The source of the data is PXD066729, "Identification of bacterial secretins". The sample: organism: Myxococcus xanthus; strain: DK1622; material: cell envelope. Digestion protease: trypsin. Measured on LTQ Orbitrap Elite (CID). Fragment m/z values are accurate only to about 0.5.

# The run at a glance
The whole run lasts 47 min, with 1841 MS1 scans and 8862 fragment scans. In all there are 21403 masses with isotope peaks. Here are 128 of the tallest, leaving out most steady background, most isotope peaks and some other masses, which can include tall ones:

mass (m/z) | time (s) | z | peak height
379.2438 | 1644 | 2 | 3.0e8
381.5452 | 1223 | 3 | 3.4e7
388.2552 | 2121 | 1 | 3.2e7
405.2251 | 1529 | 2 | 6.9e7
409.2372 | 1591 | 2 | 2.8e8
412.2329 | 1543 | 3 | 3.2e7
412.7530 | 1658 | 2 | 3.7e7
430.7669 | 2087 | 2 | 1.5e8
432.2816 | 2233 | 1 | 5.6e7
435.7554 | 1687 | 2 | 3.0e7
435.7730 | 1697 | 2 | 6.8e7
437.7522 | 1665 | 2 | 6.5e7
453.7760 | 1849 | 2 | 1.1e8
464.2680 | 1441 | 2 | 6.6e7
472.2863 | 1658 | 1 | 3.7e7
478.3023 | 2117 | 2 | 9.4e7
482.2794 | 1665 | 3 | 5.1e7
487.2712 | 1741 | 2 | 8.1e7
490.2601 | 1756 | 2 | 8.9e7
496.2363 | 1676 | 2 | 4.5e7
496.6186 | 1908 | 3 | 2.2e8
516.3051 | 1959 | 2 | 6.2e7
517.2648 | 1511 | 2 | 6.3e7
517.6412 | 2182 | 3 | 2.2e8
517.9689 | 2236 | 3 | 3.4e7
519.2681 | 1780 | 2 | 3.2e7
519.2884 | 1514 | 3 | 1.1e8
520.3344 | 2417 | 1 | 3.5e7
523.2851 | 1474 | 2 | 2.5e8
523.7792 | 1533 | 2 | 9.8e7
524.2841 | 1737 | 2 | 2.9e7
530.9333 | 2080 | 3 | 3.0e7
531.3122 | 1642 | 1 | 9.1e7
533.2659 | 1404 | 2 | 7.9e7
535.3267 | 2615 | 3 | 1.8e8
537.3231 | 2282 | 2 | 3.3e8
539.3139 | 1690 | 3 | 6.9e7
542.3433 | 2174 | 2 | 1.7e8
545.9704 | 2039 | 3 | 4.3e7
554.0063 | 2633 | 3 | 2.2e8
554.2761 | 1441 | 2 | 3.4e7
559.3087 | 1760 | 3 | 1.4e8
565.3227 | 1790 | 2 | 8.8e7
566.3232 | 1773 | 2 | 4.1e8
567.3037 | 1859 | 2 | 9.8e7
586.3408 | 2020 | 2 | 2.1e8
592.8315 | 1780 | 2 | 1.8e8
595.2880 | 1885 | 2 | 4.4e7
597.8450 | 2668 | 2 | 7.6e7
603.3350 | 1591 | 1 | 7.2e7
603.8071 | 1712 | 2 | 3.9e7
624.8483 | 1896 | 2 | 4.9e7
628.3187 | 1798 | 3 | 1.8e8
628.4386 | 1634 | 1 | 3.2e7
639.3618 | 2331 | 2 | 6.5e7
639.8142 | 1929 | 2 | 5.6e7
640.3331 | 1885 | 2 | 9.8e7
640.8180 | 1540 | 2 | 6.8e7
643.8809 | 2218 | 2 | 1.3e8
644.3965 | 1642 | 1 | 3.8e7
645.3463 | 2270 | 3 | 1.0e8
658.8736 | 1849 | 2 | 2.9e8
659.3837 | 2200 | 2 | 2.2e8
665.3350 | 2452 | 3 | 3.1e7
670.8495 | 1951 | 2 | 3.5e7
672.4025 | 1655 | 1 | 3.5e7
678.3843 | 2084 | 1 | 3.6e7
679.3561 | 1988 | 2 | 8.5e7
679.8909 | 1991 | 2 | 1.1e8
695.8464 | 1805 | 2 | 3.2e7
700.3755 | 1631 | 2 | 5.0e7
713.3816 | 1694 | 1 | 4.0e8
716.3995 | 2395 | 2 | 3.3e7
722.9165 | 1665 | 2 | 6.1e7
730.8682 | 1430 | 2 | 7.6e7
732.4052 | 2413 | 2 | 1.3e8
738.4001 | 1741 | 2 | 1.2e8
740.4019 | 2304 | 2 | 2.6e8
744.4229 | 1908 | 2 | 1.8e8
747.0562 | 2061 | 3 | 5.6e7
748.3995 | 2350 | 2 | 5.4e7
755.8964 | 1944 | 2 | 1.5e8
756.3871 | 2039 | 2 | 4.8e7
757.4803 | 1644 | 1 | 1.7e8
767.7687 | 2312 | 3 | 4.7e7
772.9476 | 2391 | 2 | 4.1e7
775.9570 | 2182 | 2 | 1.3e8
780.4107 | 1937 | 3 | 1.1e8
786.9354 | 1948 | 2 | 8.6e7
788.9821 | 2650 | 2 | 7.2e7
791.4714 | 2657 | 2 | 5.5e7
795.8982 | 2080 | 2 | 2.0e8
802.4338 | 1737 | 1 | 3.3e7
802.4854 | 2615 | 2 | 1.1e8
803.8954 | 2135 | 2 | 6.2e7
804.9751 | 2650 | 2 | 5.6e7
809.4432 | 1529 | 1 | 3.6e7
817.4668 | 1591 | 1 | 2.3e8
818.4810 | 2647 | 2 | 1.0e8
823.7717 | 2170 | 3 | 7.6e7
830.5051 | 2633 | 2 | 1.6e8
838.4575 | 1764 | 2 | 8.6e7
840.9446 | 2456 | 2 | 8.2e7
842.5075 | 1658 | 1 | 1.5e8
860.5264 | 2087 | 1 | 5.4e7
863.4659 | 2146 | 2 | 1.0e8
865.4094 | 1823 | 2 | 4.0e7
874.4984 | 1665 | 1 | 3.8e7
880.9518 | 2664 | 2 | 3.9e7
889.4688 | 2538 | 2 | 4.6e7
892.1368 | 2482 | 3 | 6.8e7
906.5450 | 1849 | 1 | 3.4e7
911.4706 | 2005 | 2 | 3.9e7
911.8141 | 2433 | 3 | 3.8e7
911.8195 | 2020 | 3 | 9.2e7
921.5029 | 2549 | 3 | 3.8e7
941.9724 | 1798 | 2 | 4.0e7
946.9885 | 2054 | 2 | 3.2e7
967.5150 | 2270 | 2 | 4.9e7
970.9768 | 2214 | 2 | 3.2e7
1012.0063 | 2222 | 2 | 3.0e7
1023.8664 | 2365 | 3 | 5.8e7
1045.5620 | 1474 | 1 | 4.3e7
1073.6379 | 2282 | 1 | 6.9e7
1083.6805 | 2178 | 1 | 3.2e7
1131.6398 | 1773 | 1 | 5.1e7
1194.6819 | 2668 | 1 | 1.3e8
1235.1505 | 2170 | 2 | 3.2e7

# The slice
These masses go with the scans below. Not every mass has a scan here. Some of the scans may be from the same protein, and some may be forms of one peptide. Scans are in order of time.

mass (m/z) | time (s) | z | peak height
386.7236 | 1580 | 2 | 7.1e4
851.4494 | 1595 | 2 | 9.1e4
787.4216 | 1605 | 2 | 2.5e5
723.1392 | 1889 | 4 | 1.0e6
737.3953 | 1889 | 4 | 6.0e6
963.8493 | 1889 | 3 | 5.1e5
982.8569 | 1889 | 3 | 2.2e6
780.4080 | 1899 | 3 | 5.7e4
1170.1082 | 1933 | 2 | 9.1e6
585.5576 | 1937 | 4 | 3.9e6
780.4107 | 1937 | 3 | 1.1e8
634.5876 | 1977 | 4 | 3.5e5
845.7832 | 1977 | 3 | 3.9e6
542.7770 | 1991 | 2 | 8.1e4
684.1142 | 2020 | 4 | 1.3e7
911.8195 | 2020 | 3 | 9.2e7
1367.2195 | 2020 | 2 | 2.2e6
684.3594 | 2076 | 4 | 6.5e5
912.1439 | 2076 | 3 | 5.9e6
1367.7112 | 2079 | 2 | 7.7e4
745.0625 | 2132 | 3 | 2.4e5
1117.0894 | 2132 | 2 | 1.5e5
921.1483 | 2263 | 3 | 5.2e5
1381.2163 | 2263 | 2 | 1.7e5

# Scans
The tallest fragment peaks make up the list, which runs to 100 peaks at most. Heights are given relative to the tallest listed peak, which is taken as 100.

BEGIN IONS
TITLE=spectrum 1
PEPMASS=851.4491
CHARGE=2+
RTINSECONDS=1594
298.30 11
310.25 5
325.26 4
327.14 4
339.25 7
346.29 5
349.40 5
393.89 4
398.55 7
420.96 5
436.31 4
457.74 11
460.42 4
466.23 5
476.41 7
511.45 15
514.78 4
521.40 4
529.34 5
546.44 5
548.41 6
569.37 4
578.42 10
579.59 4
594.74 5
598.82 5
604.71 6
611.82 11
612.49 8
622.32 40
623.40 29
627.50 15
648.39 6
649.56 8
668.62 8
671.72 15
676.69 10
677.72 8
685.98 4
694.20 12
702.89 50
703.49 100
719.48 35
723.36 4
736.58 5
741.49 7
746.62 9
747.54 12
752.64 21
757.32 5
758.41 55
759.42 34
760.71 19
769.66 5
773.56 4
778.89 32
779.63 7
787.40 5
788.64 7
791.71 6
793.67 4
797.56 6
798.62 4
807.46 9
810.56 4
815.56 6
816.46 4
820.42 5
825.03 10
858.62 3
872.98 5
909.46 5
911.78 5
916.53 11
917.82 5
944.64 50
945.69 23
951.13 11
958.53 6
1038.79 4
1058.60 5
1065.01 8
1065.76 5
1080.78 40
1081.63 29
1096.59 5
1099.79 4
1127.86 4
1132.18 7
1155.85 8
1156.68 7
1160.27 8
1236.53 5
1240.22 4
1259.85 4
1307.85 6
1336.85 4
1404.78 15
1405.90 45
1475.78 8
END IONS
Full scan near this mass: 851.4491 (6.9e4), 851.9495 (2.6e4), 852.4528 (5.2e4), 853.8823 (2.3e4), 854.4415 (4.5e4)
Peptide matches: {"TPVPARPPGAPGGPTTTQ": "99%"}
From: General secretion pathway protein D (gspD, Q1D9E0, Myxococcus xanthus)
What each peak is: 298.30 is b3, 349.40 is y3, 466.23 is b5, 529.34 is y5-H2O, 578.42 is b13²⁺, 622.32 is b6, 694.20 is y15-H2O²⁺, 702.89 is y15²⁺, 719.48 is b7, 741.49 is y8-NH3, 752.64 is y16²⁺, 758.41 is y8, 759.42 is y8 iso1, 778.89 is b17²⁺, 788.64 is a8, 916.53 is a10, 944.64 is b10, 945.69 is b10 iso1, 1080.78 is y12, 1155.85 is b13, 1156.68 is b13 iso1, 1307.85 is y14, 1336.85 is b15-NH3, 1404.78 is y15

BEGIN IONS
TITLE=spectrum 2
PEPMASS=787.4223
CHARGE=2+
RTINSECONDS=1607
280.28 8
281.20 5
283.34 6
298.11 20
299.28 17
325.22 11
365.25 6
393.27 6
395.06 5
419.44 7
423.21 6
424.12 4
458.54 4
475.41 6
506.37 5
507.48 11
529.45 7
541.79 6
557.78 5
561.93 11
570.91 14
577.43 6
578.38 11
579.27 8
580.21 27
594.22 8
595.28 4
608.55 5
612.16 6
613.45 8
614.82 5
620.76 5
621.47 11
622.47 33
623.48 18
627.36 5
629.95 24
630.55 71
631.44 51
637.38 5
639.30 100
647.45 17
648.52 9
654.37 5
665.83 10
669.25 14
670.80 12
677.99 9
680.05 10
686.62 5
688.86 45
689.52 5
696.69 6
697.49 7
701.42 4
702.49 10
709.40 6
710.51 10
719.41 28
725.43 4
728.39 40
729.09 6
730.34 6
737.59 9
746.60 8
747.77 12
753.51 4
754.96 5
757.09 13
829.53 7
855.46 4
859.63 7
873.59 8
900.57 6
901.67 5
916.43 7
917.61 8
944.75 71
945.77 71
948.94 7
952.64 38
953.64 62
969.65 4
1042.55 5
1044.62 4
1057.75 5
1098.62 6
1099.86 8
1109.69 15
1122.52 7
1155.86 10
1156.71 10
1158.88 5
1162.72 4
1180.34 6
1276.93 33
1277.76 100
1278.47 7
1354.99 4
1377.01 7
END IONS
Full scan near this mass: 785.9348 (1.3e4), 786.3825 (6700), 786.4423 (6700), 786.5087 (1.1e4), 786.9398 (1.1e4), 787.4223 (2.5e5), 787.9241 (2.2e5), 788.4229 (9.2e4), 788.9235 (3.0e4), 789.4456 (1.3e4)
Compared with scan 1, this peptide measures about 128.05 Da lighter. Shared peaks include scan 1's b3, b6, b7, b10 and b13. Shifted by that mass, divided by the ion's charge: scan 1's y8 to 630.55 (y7 here), y12 to 952.64 (y11 here), y15 to 1276.93 (y14 here), y15²⁺ to 639.30 (y14²⁺ here), y16²⁺ to 688.86 (y15²⁺ here).
Peptide matches: {"TPVPARPPGAPGGPTTT": "99%"}
From: General secretion pathway protein D (gspD, Q1D9E0, Myxococcus xanthus)
What each peak is: 280.28 is b3-H2O, 298.11 is b3, 419.44 is y4, 622.47 is b6, 630.55 is y7, 639.30 is y14²⁺, 688.86 is y15²⁺, 702.49 is b7-NH3, 719.41 is b7, 873.59 is b9, 944.75 is b10, 952.64 is y11, 1098.62 is b12, 1155.86 is b13, 1162.72 is y13-NH3, 1276.93 is y14

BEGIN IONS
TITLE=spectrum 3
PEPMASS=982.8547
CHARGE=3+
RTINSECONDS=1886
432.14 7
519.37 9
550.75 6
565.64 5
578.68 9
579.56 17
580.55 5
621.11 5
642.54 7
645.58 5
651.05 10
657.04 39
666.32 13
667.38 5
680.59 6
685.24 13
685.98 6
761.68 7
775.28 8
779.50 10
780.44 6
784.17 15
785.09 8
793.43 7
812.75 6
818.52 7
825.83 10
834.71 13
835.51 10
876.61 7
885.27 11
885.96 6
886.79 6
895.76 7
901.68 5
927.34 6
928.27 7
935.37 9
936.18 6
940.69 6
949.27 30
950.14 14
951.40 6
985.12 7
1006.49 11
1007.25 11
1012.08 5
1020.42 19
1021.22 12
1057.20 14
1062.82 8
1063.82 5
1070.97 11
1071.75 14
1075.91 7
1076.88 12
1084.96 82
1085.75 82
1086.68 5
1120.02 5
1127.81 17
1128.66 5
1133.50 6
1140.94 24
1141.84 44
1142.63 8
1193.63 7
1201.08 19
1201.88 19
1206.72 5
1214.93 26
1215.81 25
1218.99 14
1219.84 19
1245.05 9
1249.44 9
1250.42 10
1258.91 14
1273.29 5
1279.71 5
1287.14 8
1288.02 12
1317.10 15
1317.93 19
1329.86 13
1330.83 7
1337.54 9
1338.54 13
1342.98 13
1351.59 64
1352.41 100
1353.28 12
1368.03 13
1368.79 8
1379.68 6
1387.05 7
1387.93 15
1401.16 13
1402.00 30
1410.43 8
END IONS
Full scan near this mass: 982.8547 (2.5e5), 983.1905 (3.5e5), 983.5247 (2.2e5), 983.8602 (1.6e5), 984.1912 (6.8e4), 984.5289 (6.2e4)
Peptide matches: {"GRTPVPARPPGAPGGPTTTQAAELFSGEVK": "99%"}
From: General secretion pathway protein D (gspD, Q1D9E0, Myxococcus xanthus)
What each peak is: 432.14 is y4, 519.37 is y5, 579.56 is b12²⁺, 666.32 is y6, 667.38 is y6 iso1, 685.24 is b15²⁺, 779.50 is y7, 780.44 is y7 iso1, 784.17 is b17²⁺, 834.71 is b18²⁺, 885.27 is b19²⁺, 949.27 is b20²⁺, 1020.42 is b22²⁺, 1084.96 is b23²⁺, 1214.93 is b25²⁺, 1218.99 is y25²⁺, 1279.71 is y12, 1287.14 is b27²⁺, 1317.10 is y27²⁺, 1351.59 is b28²⁺, 1401.16 is b29²⁺

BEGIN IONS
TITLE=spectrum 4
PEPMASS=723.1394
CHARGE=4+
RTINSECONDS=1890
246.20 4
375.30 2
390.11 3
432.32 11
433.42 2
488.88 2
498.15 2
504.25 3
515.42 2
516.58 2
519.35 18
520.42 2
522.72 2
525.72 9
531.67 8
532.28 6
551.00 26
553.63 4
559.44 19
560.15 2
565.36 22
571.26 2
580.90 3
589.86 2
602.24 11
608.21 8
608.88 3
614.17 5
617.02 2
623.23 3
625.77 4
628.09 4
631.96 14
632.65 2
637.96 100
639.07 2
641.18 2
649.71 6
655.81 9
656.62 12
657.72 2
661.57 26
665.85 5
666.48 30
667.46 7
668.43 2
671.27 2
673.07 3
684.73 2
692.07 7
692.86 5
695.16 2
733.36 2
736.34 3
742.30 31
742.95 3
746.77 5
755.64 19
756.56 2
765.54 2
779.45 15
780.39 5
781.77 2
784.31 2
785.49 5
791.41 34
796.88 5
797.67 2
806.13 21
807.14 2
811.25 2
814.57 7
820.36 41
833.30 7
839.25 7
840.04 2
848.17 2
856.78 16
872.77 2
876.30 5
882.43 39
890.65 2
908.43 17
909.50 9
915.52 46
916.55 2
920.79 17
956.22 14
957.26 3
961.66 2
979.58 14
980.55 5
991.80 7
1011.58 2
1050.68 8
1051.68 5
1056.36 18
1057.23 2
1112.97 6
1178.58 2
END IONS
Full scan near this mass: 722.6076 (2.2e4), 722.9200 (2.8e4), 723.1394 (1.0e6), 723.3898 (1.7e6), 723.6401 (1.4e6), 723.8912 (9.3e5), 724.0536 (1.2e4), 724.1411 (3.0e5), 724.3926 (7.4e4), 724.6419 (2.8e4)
Relative to scan 3, this peptide measures about 57.01 Da lighter. The two peak together, so the shorter may have broken off the longer in the ion source. Shared peaks include that scan's y4, y5, y6 and y7. Moved by the same mass, divided by the ion's charge: that scan's b12²⁺ to 551.00 (b11²⁺ here), b15²⁺ to 656.62 (b14²⁺ here), b17²⁺ to 755.64 (b16²⁺ here), b18²⁺ to 806.13 (b17²⁺ here), b19²⁺ to 856.78 (b18²⁺ here).
Peptide matches: {"RTPVPARPPGAPGGPTTTQAAELFSGEVK": "99%"}
From: General secretion pathway protein D (gspD, Q1D9E0, Myxococcus xanthus)
What each peak is: 246.20 is y2, 375.30 is y3, 432.32 is y4, 433.42 is y4 iso1, 519.35 is y5, 520.42 is y5 iso1, 551.00 is b11²⁺, 637.96 is b20³⁺, 656.62 is b14²⁺, 661.57 is b21³⁺, 666.48 is y6, 667.46 is y6 iso1, 742.30 is b23³⁺, 755.64 is b16²⁺, 779.45 is y7, 780.39 is y7 iso1, 791.41 is b24³⁺, 806.13 is b17²⁺, 820.36 is b25³⁺, 856.78 is b18²⁺, 882.43 is b27³⁺, 908.43 is y8, 909.50 is y8 iso1, 915.52 is b28³⁺, 920.79 is b19²⁺, 956.22 is b20²⁺, 979.58 is y9, 980.55 is y9 iso1, 1050.68 is y10, 1051.68 is y10 iso1, 1056.36 is b22²⁺, 1178.58 is y11

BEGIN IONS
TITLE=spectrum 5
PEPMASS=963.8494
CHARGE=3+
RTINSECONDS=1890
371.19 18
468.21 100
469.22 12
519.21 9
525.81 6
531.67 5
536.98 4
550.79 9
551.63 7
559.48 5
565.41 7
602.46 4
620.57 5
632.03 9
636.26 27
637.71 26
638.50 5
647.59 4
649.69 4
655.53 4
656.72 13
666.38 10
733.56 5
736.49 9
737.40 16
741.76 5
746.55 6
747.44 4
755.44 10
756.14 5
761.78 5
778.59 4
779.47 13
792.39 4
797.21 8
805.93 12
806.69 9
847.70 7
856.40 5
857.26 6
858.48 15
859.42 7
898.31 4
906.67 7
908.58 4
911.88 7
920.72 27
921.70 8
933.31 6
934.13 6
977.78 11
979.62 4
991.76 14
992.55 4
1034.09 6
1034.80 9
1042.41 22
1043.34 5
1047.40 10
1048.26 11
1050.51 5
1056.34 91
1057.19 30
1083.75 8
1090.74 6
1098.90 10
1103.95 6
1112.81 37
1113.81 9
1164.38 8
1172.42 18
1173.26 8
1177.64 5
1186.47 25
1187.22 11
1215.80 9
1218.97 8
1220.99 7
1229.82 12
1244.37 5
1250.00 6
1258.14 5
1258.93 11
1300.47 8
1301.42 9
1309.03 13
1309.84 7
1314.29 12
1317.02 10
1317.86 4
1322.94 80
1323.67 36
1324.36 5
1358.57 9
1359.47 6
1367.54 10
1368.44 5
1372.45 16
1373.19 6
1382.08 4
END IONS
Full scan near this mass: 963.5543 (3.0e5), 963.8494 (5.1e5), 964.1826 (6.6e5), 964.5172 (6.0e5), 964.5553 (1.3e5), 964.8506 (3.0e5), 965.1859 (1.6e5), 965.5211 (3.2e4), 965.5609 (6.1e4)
The same neutral mass as scan 4, at another charge and at about the same time. Recurring here: scan 4's b17²⁺, b19²⁺, y5, y6, y7, y8, y9 and y10.
Peptide matches: {"RTPVPARPPGAPGGPTTTQAAELFSGEVK": "99%"}
From: General secretion pathway protein D (gspD, Q1D9E0, Myxococcus xanthus)
What each peak is: 519.21 is y5, 550.79 is b11²⁺, 656.72 is b14²⁺, 666.38 is y6, 755.44 is b16²⁺, 778.59 is b7, 779.47 is y7, 805.93 is b17²⁺, 858.48 is b8-NH3, 859.42 is b8-NH3 iso1, 908.58 is y8, 920.72 is b19²⁺, 979.62 is y9, 991.76 is b21²⁺, 1050.51 is y10, 1056.34 is b22²⁺ or y22²⁺, 1112.81 is b23²⁺, 1186.47 is b24²⁺, 1229.82 is b25²⁺, 1258.14 is b26²⁺, 1317.02 is y27²⁺, 1322.94 is b27²⁺, 1367.54 is y28²⁺, 1372.45 is b28²⁺

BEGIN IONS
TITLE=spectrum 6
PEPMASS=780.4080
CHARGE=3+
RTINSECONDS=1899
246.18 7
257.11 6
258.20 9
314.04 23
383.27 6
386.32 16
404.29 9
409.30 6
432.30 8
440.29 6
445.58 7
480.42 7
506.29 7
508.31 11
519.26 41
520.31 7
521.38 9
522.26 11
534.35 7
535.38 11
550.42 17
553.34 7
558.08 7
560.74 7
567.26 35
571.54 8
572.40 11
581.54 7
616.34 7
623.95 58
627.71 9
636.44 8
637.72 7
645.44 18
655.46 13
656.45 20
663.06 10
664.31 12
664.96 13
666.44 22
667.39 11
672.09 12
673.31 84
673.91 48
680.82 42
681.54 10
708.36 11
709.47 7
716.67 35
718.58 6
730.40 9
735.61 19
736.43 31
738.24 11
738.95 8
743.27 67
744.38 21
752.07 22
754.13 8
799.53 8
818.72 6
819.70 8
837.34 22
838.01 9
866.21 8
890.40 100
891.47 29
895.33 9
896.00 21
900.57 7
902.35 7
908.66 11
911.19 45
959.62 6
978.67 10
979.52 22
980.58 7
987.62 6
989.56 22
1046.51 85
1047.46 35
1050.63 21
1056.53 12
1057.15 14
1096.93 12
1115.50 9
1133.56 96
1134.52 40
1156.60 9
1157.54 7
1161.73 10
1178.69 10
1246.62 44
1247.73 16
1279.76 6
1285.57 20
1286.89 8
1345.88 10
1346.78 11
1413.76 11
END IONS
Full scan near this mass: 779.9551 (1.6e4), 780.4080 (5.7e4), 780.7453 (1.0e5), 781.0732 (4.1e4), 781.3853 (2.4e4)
Relative to scan 5, this peptide measures about 550.32 Da lighter. Recurring here: that scan's y5, y6, y8, y9 and y10. Moved by the same mass, divided by the ion's charge: scan 5's b16²⁺ to 480.42 (b11²⁺ here), b19²⁺ to 645.44 (b14²⁺ here), b21²⁺ to 716.67 (b16²⁺ here), b23²⁺ to 837.34 (b18²⁺ here), b24²⁺ to 911.19 (b19²⁺ here).
Peptide matches: {"ARPPGAPGGPTTTQAAELFSGEVK": "99%"}
From: General secretion pathway protein D (gspD, Q1D9E0, Myxococcus xanthus)
What each peak is: 246.18 is y2, 404.29 is b4-H2O, 432.30 is y4, 480.42 is b11²⁺, 519.26 is y5, 520.31 is y5 iso1, 550.42 is b6, 572.40 is b13-H2O²⁺, 581.54 is b13²⁺, 636.44 is b14-H2O²⁺, 645.44 is b14²⁺, 666.44 is y6, 667.39 is y6 iso1, 672.09 is b15-H2O²⁺, 680.82 is b15²⁺, 716.67 is b16²⁺, 818.72 is y16²⁺, 837.34 is b18²⁺, 908.66 is y8, 911.19 is b19²⁺, 979.52 is y9, 980.58 is y9 iso1, 1050.63 is y10, 1056.53 is y22²⁺, 1161.73 is b13, 1178.69 is y11, 1279.76 is y12, 1413.76 is b16-H2O

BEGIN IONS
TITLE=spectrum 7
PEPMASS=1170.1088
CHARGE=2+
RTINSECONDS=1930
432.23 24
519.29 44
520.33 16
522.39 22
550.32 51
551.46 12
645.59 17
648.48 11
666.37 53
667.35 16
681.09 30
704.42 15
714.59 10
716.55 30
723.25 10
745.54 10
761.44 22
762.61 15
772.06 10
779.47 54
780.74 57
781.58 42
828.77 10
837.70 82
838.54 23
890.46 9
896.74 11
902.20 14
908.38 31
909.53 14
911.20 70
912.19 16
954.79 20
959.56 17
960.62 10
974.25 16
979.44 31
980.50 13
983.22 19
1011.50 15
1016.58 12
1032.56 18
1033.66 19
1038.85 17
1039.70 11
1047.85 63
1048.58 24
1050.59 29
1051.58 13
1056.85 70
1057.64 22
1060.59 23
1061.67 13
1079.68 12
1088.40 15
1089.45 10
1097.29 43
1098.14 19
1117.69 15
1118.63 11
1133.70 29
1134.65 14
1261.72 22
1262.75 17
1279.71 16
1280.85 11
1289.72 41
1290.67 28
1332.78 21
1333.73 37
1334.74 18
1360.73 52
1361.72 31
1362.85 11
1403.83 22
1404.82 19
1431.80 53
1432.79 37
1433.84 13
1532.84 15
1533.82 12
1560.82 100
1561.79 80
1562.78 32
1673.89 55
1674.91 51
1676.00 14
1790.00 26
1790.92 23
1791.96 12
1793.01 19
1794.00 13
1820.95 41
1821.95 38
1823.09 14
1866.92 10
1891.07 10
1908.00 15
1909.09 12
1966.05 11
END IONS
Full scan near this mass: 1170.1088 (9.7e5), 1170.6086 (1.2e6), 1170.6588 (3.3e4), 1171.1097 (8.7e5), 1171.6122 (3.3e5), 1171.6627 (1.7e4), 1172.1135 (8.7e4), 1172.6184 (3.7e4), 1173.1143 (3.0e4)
Same neutral mass as scan 6, at another charge. Shared peaks include scan 6's y4, y5, y6, y8, y9, y10, y12 and y22²⁺.
Peptide matches: {"ARPPGAPGGPTTTQAAELFSGEVK": "99%"}
From: General secretion pathway protein D (gspD, Q1D9E0, Myxococcus xanthus)
What each peak is: 432.23 is y4, 519.29 is y5, 520.33 is y5 iso1, 522.39 is a6, 550.32 is b6, 551.46 is b6 iso1, 666.37 is y6, 667.35 is y6 iso1, 704.42 is b8, 716.55 is b16²⁺, 761.44 is b9, 779.47 is y7, 837.70 is b18²⁺, 890.46 is y8-H2O, 908.38 is y8, 909.53 is y8 iso1, 911.20 is b19²⁺, 959.56 is b11, 960.62 is b11 iso1, 979.44 is y9, 980.50 is y9 iso1, 1032.56 is y10-H2O or a12, 1050.59 is y10, 1051.58 is y10 iso1, 1056.85 is y22²⁺, 1060.59 is b12, 1061.67 is b12 iso1, 1097.29 is b23²⁺, 1261.72 is a14 or y12-H2O, 1279.71 is y12, 1280.85 is y12 iso1, 1289.72 is b14, 1290.67 is b14 iso1, 1332.78 is a15, 1360.73 is b15, 1361.72 is b15 iso1, 1431.80 is b16, 1432.79 is b16 iso1, 1532.84 is a17, 1560.82 is b17, 1561.79 is b17 iso1, 1673.89 is b18, 1674.91 is b18 iso1, 1790.00 is y18, 1790.92 is y18 iso1, 1820.95 is b19, 1821.95 is b19 iso1, 1908.00 is b20, 1909.09 is b20 iso1

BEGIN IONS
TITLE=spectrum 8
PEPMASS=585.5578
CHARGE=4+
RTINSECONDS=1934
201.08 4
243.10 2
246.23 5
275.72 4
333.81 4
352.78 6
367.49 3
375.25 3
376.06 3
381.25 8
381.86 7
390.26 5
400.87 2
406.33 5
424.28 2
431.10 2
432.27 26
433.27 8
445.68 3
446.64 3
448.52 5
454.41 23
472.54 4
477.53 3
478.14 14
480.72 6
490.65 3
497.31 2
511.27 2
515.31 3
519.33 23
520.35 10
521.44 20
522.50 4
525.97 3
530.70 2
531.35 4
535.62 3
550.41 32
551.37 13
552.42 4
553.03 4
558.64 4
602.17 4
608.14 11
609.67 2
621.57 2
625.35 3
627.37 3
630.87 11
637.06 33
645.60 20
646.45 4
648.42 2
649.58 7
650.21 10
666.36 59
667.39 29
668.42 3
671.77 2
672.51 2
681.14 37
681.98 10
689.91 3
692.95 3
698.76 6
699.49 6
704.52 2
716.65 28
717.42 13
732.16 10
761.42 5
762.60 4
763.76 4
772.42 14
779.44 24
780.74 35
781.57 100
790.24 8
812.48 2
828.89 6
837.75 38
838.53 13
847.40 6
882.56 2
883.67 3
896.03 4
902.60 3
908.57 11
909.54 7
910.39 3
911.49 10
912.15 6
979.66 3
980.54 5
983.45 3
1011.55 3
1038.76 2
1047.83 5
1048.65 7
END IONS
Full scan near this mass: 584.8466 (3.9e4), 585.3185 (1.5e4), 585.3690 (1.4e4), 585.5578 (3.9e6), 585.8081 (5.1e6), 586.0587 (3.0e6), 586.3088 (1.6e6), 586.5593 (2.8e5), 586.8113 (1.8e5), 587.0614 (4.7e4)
Same neutral mass as scan 6, at another charge. Shared peaks include scan 6's b15²⁺, b16²⁺, b18²⁺, y2, y4, y5, y6 and y8.
Peptide matches: {"ARPPGAPGGPTTTQAAELFSGEVK": "99%"}
From: General secretion pathway protein D (gspD, Q1D9E0, Myxococcus xanthus)
What each peak is: 246.23 is y2, 375.25 is y3, 432.27 is y4, 433.27 is y4 iso1, 519.33 is y5, 520.35 is y5 iso1, 550.41 is b6, 551.37 is b6 iso1, 645.60 is b14²⁺, 666.36 is y6, 667.39 is y6 iso1, 681.14 is b15²⁺, 716.65 is b16²⁺, 779.44 is y7, 780.74 is b17²⁺, 837.75 is b18²⁺, 908.57 is y8, 909.54 is y8 iso1

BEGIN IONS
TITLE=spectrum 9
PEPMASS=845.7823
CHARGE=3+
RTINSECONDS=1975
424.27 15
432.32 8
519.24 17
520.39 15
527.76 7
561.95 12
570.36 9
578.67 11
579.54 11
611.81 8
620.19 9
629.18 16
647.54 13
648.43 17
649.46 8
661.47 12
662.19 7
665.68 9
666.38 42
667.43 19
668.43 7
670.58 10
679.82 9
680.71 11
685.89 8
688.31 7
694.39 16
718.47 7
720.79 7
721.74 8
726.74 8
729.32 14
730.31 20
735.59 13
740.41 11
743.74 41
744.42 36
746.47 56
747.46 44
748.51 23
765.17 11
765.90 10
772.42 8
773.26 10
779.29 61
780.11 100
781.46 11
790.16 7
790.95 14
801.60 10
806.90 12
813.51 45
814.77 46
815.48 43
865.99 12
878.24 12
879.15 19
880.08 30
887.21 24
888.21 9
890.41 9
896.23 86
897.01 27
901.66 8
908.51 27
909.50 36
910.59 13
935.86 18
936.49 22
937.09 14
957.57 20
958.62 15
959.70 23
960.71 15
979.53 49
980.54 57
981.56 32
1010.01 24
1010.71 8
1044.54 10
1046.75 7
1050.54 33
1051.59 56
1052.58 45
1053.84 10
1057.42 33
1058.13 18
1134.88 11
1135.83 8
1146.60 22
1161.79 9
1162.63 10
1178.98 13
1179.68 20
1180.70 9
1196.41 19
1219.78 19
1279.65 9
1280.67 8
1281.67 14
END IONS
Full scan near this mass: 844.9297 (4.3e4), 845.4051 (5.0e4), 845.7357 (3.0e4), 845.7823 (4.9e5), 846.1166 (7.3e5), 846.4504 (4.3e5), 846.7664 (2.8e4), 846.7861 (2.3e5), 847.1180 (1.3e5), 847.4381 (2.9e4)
Compared with scan 7, this peptide measures about 196.12 Da heavier. Shared peaks include that scan's y4, y5, y6, y8, y9, y10 and y12. Moved by the same mass, divided by the ion's charge: scan 7's b6 to 746.47 (b8 here), b9 to 957.57 (b11 here), b16²⁺ to 814.77 (b18²⁺ here).
Peptide matches: {"VPARPPGAPGGPTTTQAAELFSGEVK": "99%"}
From: General secretion pathway protein D (gspD, Q1D9E0, Myxococcus xanthus)
What each peak is: 424.27 is b4, 432.32 is y4, 519.24 is y5, 527.76 is b12²⁺, 666.38 is y6, 667.43 is y6 iso1, 718.47 is a8, 743.74 is b16²⁺, 746.47 is b8, 779.29 is b17²⁺ or y7, 790.16 is y15²⁺, 814.77 is b18²⁺, 879.15 is b19²⁺, 908.51 is y8, 957.57 is b11, 958.62 is b11 iso1, 959.70 is y20²⁺, 979.53 is y9, 1050.54 is y10, 1134.88 is y23²⁺, 1279.65 is y12, 1280.67 is y12 iso1

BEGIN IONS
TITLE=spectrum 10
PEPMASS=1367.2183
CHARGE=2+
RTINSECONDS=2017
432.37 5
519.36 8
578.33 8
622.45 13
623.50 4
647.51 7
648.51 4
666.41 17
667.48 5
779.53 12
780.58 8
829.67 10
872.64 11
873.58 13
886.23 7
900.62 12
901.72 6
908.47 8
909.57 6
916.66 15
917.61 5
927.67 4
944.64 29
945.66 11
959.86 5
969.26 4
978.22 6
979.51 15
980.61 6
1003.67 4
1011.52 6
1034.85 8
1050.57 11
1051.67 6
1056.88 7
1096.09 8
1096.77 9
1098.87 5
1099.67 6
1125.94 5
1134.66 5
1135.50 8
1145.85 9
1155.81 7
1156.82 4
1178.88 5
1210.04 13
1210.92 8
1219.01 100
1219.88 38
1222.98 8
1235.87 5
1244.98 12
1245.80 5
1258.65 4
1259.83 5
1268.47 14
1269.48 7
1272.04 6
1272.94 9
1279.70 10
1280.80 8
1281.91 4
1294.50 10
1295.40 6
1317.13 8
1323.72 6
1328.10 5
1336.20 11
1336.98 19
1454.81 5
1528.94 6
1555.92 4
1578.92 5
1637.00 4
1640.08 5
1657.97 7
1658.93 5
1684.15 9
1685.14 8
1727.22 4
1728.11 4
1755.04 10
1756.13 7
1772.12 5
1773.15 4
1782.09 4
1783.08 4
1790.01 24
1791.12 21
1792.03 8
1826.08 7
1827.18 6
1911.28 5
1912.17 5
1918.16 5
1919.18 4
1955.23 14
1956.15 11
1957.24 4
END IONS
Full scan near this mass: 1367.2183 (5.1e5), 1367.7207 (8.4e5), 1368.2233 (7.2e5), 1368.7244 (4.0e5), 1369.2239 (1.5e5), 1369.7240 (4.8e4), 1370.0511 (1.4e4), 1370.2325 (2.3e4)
Relative to scan 5, the neutral mass is about 156.10 Da lighter. Shared peaks include scan 5's y5, y6, y7, y8, y9 and y10. Moved by the same mass, divided by the ion's charge: that scan's b7 to 622.45 (b6 here), b27²⁺ to 1244.98 (b26²⁺ here), b28²⁺ to 1294.50 (b27²⁺ here).
Peptide matches: {"TPVPARPPGAPGGPTTTQAAELFSGEVK": "99%"}
From: General secretion pathway protein D (gspD, Q1D9E0, Myxococcus xanthus)
What each peak is: 432.37 is y4, 519.36 is y5, 622.45 is b6, 623.50 is b6 iso1, 666.41 is y6, 667.48 is y6 iso1, 779.53 is y7, 780.58 is y7 iso1, 873.58 is b9, 908.47 is y8, 909.57 is y8 iso1, 916.66 is a10, 927.67 is b10-NH3, 944.64 is b10, 945.66 is b10 iso1, 979.51 is y9, 980.61 is y9 iso1, 1050.57 is y10, 1051.67 is y10 iso1, 1134.66 is y23²⁺, 1155.81 is b13, 1156.82 is b13 iso1, 1219.01 is y25²⁺, 1244.98 is b26²⁺, 1268.47 is y26²⁺, 1279.70 is y12, 1280.80 is y12 iso1, 1294.50 is b27²⁺, 1454.81 is b16, 1555.92 is b17, 1578.92 is y15, 1755.04 is b19, 1756.13 is b19 iso1, 1790.01 is y18, 1791.12 is y18 iso1, 1826.08 is b20, 1827.18 is b20 iso1, 1918.16 is y20, 1919.18 is y20 iso1

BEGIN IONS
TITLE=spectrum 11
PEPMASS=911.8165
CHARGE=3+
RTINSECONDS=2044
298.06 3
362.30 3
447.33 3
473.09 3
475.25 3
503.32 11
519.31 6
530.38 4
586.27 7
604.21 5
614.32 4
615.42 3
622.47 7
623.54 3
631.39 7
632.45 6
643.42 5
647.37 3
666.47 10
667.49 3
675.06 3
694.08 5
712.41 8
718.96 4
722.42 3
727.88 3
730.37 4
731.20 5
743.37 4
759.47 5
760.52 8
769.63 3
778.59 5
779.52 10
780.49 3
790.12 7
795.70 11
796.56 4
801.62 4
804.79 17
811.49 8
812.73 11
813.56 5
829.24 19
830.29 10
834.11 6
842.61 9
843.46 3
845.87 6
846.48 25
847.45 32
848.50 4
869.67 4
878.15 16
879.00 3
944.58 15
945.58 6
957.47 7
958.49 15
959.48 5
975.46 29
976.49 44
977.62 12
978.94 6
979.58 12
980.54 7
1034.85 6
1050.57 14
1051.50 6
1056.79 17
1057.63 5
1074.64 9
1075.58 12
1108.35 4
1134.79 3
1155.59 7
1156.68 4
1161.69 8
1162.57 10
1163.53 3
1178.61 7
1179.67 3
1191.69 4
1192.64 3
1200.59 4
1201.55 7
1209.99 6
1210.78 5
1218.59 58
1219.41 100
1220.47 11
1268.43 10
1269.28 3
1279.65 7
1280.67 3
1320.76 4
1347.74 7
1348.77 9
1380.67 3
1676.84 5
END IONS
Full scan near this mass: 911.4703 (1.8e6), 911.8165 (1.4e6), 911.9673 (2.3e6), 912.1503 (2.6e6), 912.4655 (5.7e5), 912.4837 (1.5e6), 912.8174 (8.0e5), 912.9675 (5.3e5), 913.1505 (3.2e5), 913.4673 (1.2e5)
The same neutral mass as scan 10, at another charge and at about the same time. Shared peaks include that scan's y6, y7, y9, y10, y12, y23²⁺, y25²⁺ and y26²⁺.
Peptide matches: {"TPVPARPPGAPGGPTTTQAAELFSGEVK": "99%"}
From: General secretion pathway protein D (gspD, Q1D9E0, Myxococcus xanthus)
What each peak is: 519.31 is y5, 622.47 is b6, 623.54 is b6 iso1, 666.47 is y6, 667.49 is y6 iso1, 778.59 is b17²⁺, 779.52 is y7, 780.49 is y7 iso1, 790.12 is y15²⁺, 842.61 is b18²⁺, 878.15 is b19²⁺, 944.58 is b10, 945.58 is b10 iso1, 979.58 is y9, 980.54 is y9 iso1, 1050.57 is y10, 1051.50 is y10 iso1, 1056.79 is y22²⁺, 1134.79 is y23²⁺, 1155.59 is b13, 1156.68 is b13 iso1, 1178.61 is y11, 1179.67 is y11 iso1, 1218.59 is y25²⁺, 1268.43 is y26²⁺, 1279.65 is y12, 1280.67 is y12 iso1, 1380.67 is y13

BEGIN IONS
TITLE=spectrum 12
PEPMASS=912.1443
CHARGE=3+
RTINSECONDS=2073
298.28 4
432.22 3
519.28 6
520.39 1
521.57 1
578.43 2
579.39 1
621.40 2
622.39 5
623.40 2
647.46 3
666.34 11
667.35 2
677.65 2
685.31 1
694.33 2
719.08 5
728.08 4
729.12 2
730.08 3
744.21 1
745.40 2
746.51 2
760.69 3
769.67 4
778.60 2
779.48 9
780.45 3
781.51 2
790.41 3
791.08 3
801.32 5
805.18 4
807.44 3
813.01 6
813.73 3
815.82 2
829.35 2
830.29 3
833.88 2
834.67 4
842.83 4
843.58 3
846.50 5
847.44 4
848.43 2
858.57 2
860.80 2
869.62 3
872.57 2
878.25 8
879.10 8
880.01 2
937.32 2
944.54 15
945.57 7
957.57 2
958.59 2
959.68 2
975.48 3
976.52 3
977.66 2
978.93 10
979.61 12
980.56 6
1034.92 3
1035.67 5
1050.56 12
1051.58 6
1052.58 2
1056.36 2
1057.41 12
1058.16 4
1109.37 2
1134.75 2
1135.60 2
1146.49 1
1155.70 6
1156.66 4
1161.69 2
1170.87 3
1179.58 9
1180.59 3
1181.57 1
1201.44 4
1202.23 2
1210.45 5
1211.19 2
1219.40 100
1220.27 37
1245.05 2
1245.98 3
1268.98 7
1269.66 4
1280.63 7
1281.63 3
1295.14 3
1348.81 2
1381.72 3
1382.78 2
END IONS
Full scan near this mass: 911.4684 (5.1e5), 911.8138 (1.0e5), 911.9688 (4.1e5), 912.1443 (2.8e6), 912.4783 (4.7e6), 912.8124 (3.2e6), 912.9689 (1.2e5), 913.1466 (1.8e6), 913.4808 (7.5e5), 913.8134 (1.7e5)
Against scan 11, this peptide measures about 0.98 Da heavier. The peaks in common include that scan's b13, b17²⁺, y5, y6, y7, y9, y10 and y15²⁺.
Peptide matches: {"TPVPARPPGAPGGPTTTQ(deam)AAELFSGEVK": "95%"}
From: General secretion pathway protein D (gspD, Q1D9E0, Myxococcus xanthus)
What each peak is: 298.28 is b3, 432.22 is y4, 519.28 is y5, 520.39 is y5 iso1, 622.39 is b6, 623.40 is b6 iso1, 666.34 is y6, 667.35 is y6 iso1, 728.08 is b16²⁺, 778.60 is b17²⁺, 779.48 is y7, 780.45 is y7 iso1, 790.41 is y15²⁺, 944.54 is b10, 945.57 is b10 iso1, 978.93 is b21²⁺, 979.61 is y9, 980.56 is y9 iso1, 1050.56 is y10, 1051.58 is y10 iso1, 1057.41 is y22²⁺, 1155.70 is b13, 1156.66 is b13 iso1, 1179.58 is y11, 1219.40 is y25²⁺, 1280.63 is y12, 1281.63 is y12 iso1, 1381.72 is y13, 1382.78 is y13 iso1

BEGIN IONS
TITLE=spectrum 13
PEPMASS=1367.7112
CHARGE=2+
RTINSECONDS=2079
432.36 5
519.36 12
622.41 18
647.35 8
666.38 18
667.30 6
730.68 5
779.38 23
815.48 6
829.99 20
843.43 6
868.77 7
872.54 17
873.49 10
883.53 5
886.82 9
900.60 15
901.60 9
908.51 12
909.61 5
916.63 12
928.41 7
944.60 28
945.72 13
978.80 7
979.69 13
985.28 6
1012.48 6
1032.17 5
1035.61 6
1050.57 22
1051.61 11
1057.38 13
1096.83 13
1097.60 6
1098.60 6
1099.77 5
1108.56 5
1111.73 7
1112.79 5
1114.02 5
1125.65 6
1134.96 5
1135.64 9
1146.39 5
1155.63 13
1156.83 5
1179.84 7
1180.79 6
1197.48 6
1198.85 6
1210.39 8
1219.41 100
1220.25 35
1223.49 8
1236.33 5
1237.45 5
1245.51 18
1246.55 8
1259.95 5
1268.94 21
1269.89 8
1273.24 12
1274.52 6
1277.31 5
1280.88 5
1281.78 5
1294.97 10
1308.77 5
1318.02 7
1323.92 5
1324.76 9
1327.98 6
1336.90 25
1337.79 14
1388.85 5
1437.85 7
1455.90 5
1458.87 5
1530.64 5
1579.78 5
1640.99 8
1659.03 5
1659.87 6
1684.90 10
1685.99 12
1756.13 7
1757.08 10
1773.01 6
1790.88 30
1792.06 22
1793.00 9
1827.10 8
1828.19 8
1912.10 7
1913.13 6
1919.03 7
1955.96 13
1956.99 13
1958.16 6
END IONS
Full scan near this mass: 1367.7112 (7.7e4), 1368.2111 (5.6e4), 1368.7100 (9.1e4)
The same neutral mass as scan 12, at another charge and at about the same time. The peaks in common include that scan's y4, y5, y6, y7, y9, y10, y22²⁺ and y25²⁺.
Peptide matches: {"TPVPARPPGAPGGPTTTQ(deam)AAELFSGEVK": "95%"}
From: General secretion pathway protein D (gspD, Q1D9E0, Myxococcus xanthus)
What each peak is: 432.36 is y4, 519.36 is y5, 622.41 is b6, 666.38 is y6, 667.30 is y6 iso1, 779.38 is y7, 873.49 is b9, 908.51 is y8, 909.61 is y8 iso1, 916.63 is a10, 944.60 is b10, 945.72 is b10 iso1, 979.69 is y9, 1050.57 is y10, 1051.61 is y10 iso1, 1057.38 is y22²⁺, 1098.60 is b12, 1099.77 is b12 iso1, 1155.63 is b13, 1156.83 is b13 iso1, 1219.41 is y25²⁺, 1268.94 is y26²⁺, 1294.97 is b27²⁺, 1437.85 is b16-NH3, 1579.78 is y15, 1684.90 is b18, 1685.99 is b18 iso1, 1790.88 is y18, 1792.06 is y18 iso1, 1827.10 is b20, 1828.19 is b20 iso1, 1919.03 is y20, 1955.96 is b21, 1956.99 is b21 iso1

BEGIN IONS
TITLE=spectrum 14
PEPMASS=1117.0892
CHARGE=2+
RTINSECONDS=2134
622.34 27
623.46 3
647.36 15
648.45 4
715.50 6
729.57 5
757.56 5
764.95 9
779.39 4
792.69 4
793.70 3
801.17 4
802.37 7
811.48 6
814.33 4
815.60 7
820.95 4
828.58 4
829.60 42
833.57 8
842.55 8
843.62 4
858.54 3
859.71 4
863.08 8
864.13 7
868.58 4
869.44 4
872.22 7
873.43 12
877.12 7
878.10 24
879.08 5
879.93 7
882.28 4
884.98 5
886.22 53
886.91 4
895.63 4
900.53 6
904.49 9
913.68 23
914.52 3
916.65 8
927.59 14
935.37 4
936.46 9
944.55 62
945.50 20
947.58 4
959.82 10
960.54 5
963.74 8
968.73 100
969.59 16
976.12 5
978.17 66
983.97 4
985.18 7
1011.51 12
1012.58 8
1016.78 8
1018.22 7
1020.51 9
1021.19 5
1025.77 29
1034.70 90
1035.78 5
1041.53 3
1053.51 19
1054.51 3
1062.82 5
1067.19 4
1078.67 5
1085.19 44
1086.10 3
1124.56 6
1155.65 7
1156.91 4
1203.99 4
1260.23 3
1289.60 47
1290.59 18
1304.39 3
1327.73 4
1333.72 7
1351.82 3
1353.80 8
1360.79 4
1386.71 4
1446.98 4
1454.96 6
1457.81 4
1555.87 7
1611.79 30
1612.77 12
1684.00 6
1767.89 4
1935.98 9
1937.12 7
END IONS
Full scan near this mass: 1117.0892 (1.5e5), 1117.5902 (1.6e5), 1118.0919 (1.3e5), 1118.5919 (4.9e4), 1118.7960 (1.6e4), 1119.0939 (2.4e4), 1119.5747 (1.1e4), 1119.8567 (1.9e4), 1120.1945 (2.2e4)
Against scan 10, this peptide measures about 500.26 Da lighter. The peaks in common include that scan's b6, b9, b10, b13 and b17. Shifted by that mass, divided by the ion's charge: that scan's y12 to 779.39 (y7 here), y15 to 1078.67 (y10 here), y18 to 1289.60 (y13 here), y25²⁺ to 968.73 (y20²⁺ here).
Peptide matches: {"TPVPARPPGAPGGPTTTQAAELF": "99%"}
From: General secretion pathway protein D (gspD, Q1D9E0, Myxococcus xanthus)
What each peak is: 622.34 is b6, 623.46 is b6 iso1, 779.39 is y7, 842.55 is b18²⁺, 873.43 is b9, 878.10 is b19²⁺, 904.49 is b20-H2O²⁺, 913.68 is b20²⁺, 916.65 is a10, 927.59 is b10-NH3, 944.55 is b10, 945.50 is b10 iso1, 968.73 is y20²⁺, 978.17 is b21²⁺, 1034.70 is b22²⁺, 1041.53 is b11, 1078.67 is y10, 1155.65 is b13, 1289.60 is y13, 1290.59 is y13 iso1, 1353.80 is b15, 1360.79 is y14, 1555.87 is b17, 1611.79 is y17, 1612.77 is y17 iso1, 1684.00 is b18, 1767.89 is y18, 1935.98 is y20, 1937.12 is y20 iso1

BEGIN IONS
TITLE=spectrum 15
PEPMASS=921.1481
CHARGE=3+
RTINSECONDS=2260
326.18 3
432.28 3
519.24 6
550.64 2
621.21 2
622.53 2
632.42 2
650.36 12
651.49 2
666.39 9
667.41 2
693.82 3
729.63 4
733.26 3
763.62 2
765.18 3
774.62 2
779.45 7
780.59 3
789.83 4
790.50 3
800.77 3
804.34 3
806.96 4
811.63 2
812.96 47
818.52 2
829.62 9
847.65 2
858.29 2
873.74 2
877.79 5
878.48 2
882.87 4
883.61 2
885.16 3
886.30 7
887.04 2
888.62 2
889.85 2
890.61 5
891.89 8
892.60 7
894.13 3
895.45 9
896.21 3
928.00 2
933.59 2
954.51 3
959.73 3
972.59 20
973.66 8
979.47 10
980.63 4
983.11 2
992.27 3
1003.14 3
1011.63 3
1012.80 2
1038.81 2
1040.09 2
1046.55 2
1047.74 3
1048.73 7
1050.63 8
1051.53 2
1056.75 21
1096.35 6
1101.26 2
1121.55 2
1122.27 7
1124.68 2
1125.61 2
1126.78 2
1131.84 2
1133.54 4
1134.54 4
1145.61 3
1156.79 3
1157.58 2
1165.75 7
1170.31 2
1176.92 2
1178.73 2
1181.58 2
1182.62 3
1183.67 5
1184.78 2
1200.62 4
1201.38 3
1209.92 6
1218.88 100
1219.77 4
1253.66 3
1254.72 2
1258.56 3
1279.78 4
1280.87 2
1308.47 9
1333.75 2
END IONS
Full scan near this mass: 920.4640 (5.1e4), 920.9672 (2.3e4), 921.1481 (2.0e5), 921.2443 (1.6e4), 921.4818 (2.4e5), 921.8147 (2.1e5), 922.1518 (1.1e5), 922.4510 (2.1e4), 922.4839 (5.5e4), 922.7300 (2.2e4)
Relative to scan 11, this peptide measures about 27.99 Da heavier. The peaks in common include scan 11's y6, y7, y9, y10, y11, y12, y22²⁺ and y25²⁺. Moved by the same mass, divided by the ion's charge: that scan's b6 to 650.36, b10 to 972.59, b13 to 1183.67, b19²⁺ to 891.89.
Peptide matches: {"(fo)-TPVPARPPGAPGGPTTTQAAELFSGEVK": "80%"}
From: General secretion pathway protein D (gspD, Q1D9E0, Myxococcus xanthus), if the peptide is right
What each peak is: 326.18 is b3, 432.28 is y4, 519.24 is y5, 650.36 is b6, 651.49 is b6 iso1, 666.39 is y6, 667.41 is y6 iso1, 779.45 is y7, 780.59 is y7 iso1, 812.96 is y25³⁺, 891.89 is b19²⁺, 895.45 is y18²⁺, 954.51 is b10-H2O, 972.59 is b10, 973.66 is b10 iso1, 979.47 is y9, 980.63 is y9 iso1, 1050.63 is y10, 1056.75 is y22²⁺, 1178.73 is y11, 1183.67 is b13, 1184.78 is b13 iso1, 1218.88 is y25²⁺, 1279.78 is y12, 1280.87 is y12 iso1, 1308.47 is b27²⁺

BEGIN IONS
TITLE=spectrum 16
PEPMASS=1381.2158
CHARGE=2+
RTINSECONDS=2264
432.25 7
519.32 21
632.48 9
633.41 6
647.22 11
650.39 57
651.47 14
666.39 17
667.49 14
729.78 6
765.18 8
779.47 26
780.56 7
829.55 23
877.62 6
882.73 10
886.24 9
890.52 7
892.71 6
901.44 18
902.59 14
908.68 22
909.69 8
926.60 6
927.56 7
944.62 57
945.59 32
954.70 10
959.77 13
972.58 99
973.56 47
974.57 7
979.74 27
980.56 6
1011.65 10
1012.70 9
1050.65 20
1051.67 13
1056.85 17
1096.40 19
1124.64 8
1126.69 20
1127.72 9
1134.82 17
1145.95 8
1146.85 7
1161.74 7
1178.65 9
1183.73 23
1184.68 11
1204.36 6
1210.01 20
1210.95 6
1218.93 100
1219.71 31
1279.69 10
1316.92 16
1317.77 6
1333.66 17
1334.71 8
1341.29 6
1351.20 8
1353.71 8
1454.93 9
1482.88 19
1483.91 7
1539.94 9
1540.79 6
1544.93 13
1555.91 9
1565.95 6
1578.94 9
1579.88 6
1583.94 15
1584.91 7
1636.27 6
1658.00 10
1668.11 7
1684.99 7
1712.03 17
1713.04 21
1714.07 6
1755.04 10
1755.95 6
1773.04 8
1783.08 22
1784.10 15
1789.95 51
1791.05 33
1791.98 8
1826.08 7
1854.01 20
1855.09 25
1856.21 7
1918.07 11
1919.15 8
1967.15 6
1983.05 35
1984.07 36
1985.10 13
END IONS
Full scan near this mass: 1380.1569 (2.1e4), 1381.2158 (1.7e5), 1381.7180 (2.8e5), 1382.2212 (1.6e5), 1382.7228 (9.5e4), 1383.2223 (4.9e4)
Relative to scan 11, this peptide measures about 27.99 Da heavier. The peaks in common include scan 11's y6, y7, y10, y11, y12, y22²⁺, y23²⁺ and y25²⁺. Shifted by that mass: scan 11's b6 to 650.39, b10 to 972.58, b13 to 1183.73.
Peptide matches: {"(fo)-TPVPARPPGAPGGPTTTQAAELFSGEVK": "75%", "T(fo)PVPARPPGAPGGPTTTQAAELFSGEVK": "5%"}
These differ only in where the modification sits.
From: General secretion pathway protein D (gspD, Q1D9E0, Myxococcus xanthus), if the peptide is right
What each peak is, assuming the first: 432.25 is y4, 519.32 is y5, 632.48 is b6-H2O, 650.39 is b6, 651.47 is b6 iso1, 666.39 is y6, 779.47 is y7, 780.56 is y7 iso1, 890.52 is y8-H2O, 901.44 is b9, 908.68 is y8, 909.69 is y8 iso1, 927.56 is b20²⁺, 944.62 is a10, 954.70 is b10-H2O, 959.77 is y20²⁺, 972.58 is b10, 973.56 is b10 iso1, 1050.65 is y10, 1056.85 is y22²⁺, 1126.69 is b12, 1127.72 is b12 iso1, 1134.82 is y23²⁺, 1178.65 is y11, 1183.73 is b13, 1184.68 is b13 iso1, 1218.93 is y25²⁺, 1279.69 is y12, 1316.92 is y27²⁺, 1353.71 is a15, 1482.88 is b16, 1483.91 is b16 iso1, 1555.91 is a17, 1565.95 is b17-H2O, 1578.94 is y15, 1579.88 is y15 iso1, 1583.94 is b17, 1584.91 is b17 iso1, 1712.03 is b18, 1713.04 is b18 iso1, 1773.04 is y18-NH3, 1783.08 is b19, 1784.10 is b19 iso1, 1789.95 is y18, 1791.05 is y18 iso1, 1826.08 is a20, 1854.01 is b20, 1855.09 is b20 iso1, 1918.07 is y20, 1919.15 is y20 iso1, 1983.05 is b21, 1984.07 is b21 iso1

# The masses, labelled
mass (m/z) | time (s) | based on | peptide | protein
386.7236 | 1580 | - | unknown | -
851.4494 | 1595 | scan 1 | TPVPARPPGAPGGPTTTQ | gspD
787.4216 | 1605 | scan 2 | TPVPARPPGAPGGPTTT | gspD
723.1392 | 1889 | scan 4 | RTPVPARPPGAPGGPTTTQAAELFSGEVK | gspD
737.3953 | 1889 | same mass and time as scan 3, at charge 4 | GRTPVPARPPGAPGGPTTTQAAELFSGEVK | gspD
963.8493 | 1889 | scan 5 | RTPVPARPPGAPGGPTTTQAAELFSGEVK | gspD
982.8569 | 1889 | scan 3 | GRTPVPARPPGAPGGPTTTQAAELFSGEVK | gspD
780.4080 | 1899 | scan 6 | ARPPGAPGGPTTTQAAELFSGEVK | gspD
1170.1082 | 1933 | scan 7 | ARPPGAPGGPTTTQAAELFSGEVK | gspD
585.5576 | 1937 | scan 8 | ARPPGAPGGPTTTQAAELFSGEVK | gspD
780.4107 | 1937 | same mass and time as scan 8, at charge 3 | ARPPGAPGGPTTTQAAELFSGEVK | gspD
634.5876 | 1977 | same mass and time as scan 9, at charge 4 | VPARPPGAPGGPTTTQAAELFSGEVK | gspD
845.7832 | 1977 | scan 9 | VPARPPGAPGGPTTTQAAELFSGEVK | gspD
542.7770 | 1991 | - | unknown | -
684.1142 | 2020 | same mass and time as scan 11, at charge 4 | TPVPARPPGAPGGPTTTQAAELFSGEVK | gspD
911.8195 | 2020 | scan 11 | TPVPARPPGAPGGPTTTQAAELFSGEVK | gspD
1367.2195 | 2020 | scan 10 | TPVPARPPGAPGGPTTTQAAELFSGEVK | gspD
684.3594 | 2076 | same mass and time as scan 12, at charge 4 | TPVPARPPGAPGGPTTTQ(deam)AAELFSGEVK | gspD
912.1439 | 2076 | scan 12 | TPVPARPPGAPGGPTTTQ(deam)AAELFSGEVK | gspD
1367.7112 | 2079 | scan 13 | TPVPARPPGAPGGPTTTQ(deam)AAELFSGEVK | gspD
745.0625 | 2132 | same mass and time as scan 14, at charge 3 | TPVPARPPGAPGGPTTTQAAELF | gspD
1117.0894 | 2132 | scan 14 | TPVPARPPGAPGGPTTTQAAELF | gspD
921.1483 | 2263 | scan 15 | (fo)-TPVPARPPGAPGGPTTTQAAELFSGEVK (uncertain) | gspD, if the peptide is right
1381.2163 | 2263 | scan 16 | (fo)-TPVPARPPGAPGGPTTTQAAELFSGEVK (uncertain) | gspD, if the peptide is right

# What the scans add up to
- Scans 1, 2, 3, 4, 5, 6, 7, 8, 9, 10, 11, 12, 13 and 14: 8 peptides of General secretion pathway protein D (gspD, Q1D9E0, Myxococcus xanthus). These scans cover residues 369-398 of its 863 residues. Scans 15 and 16 may belong here too.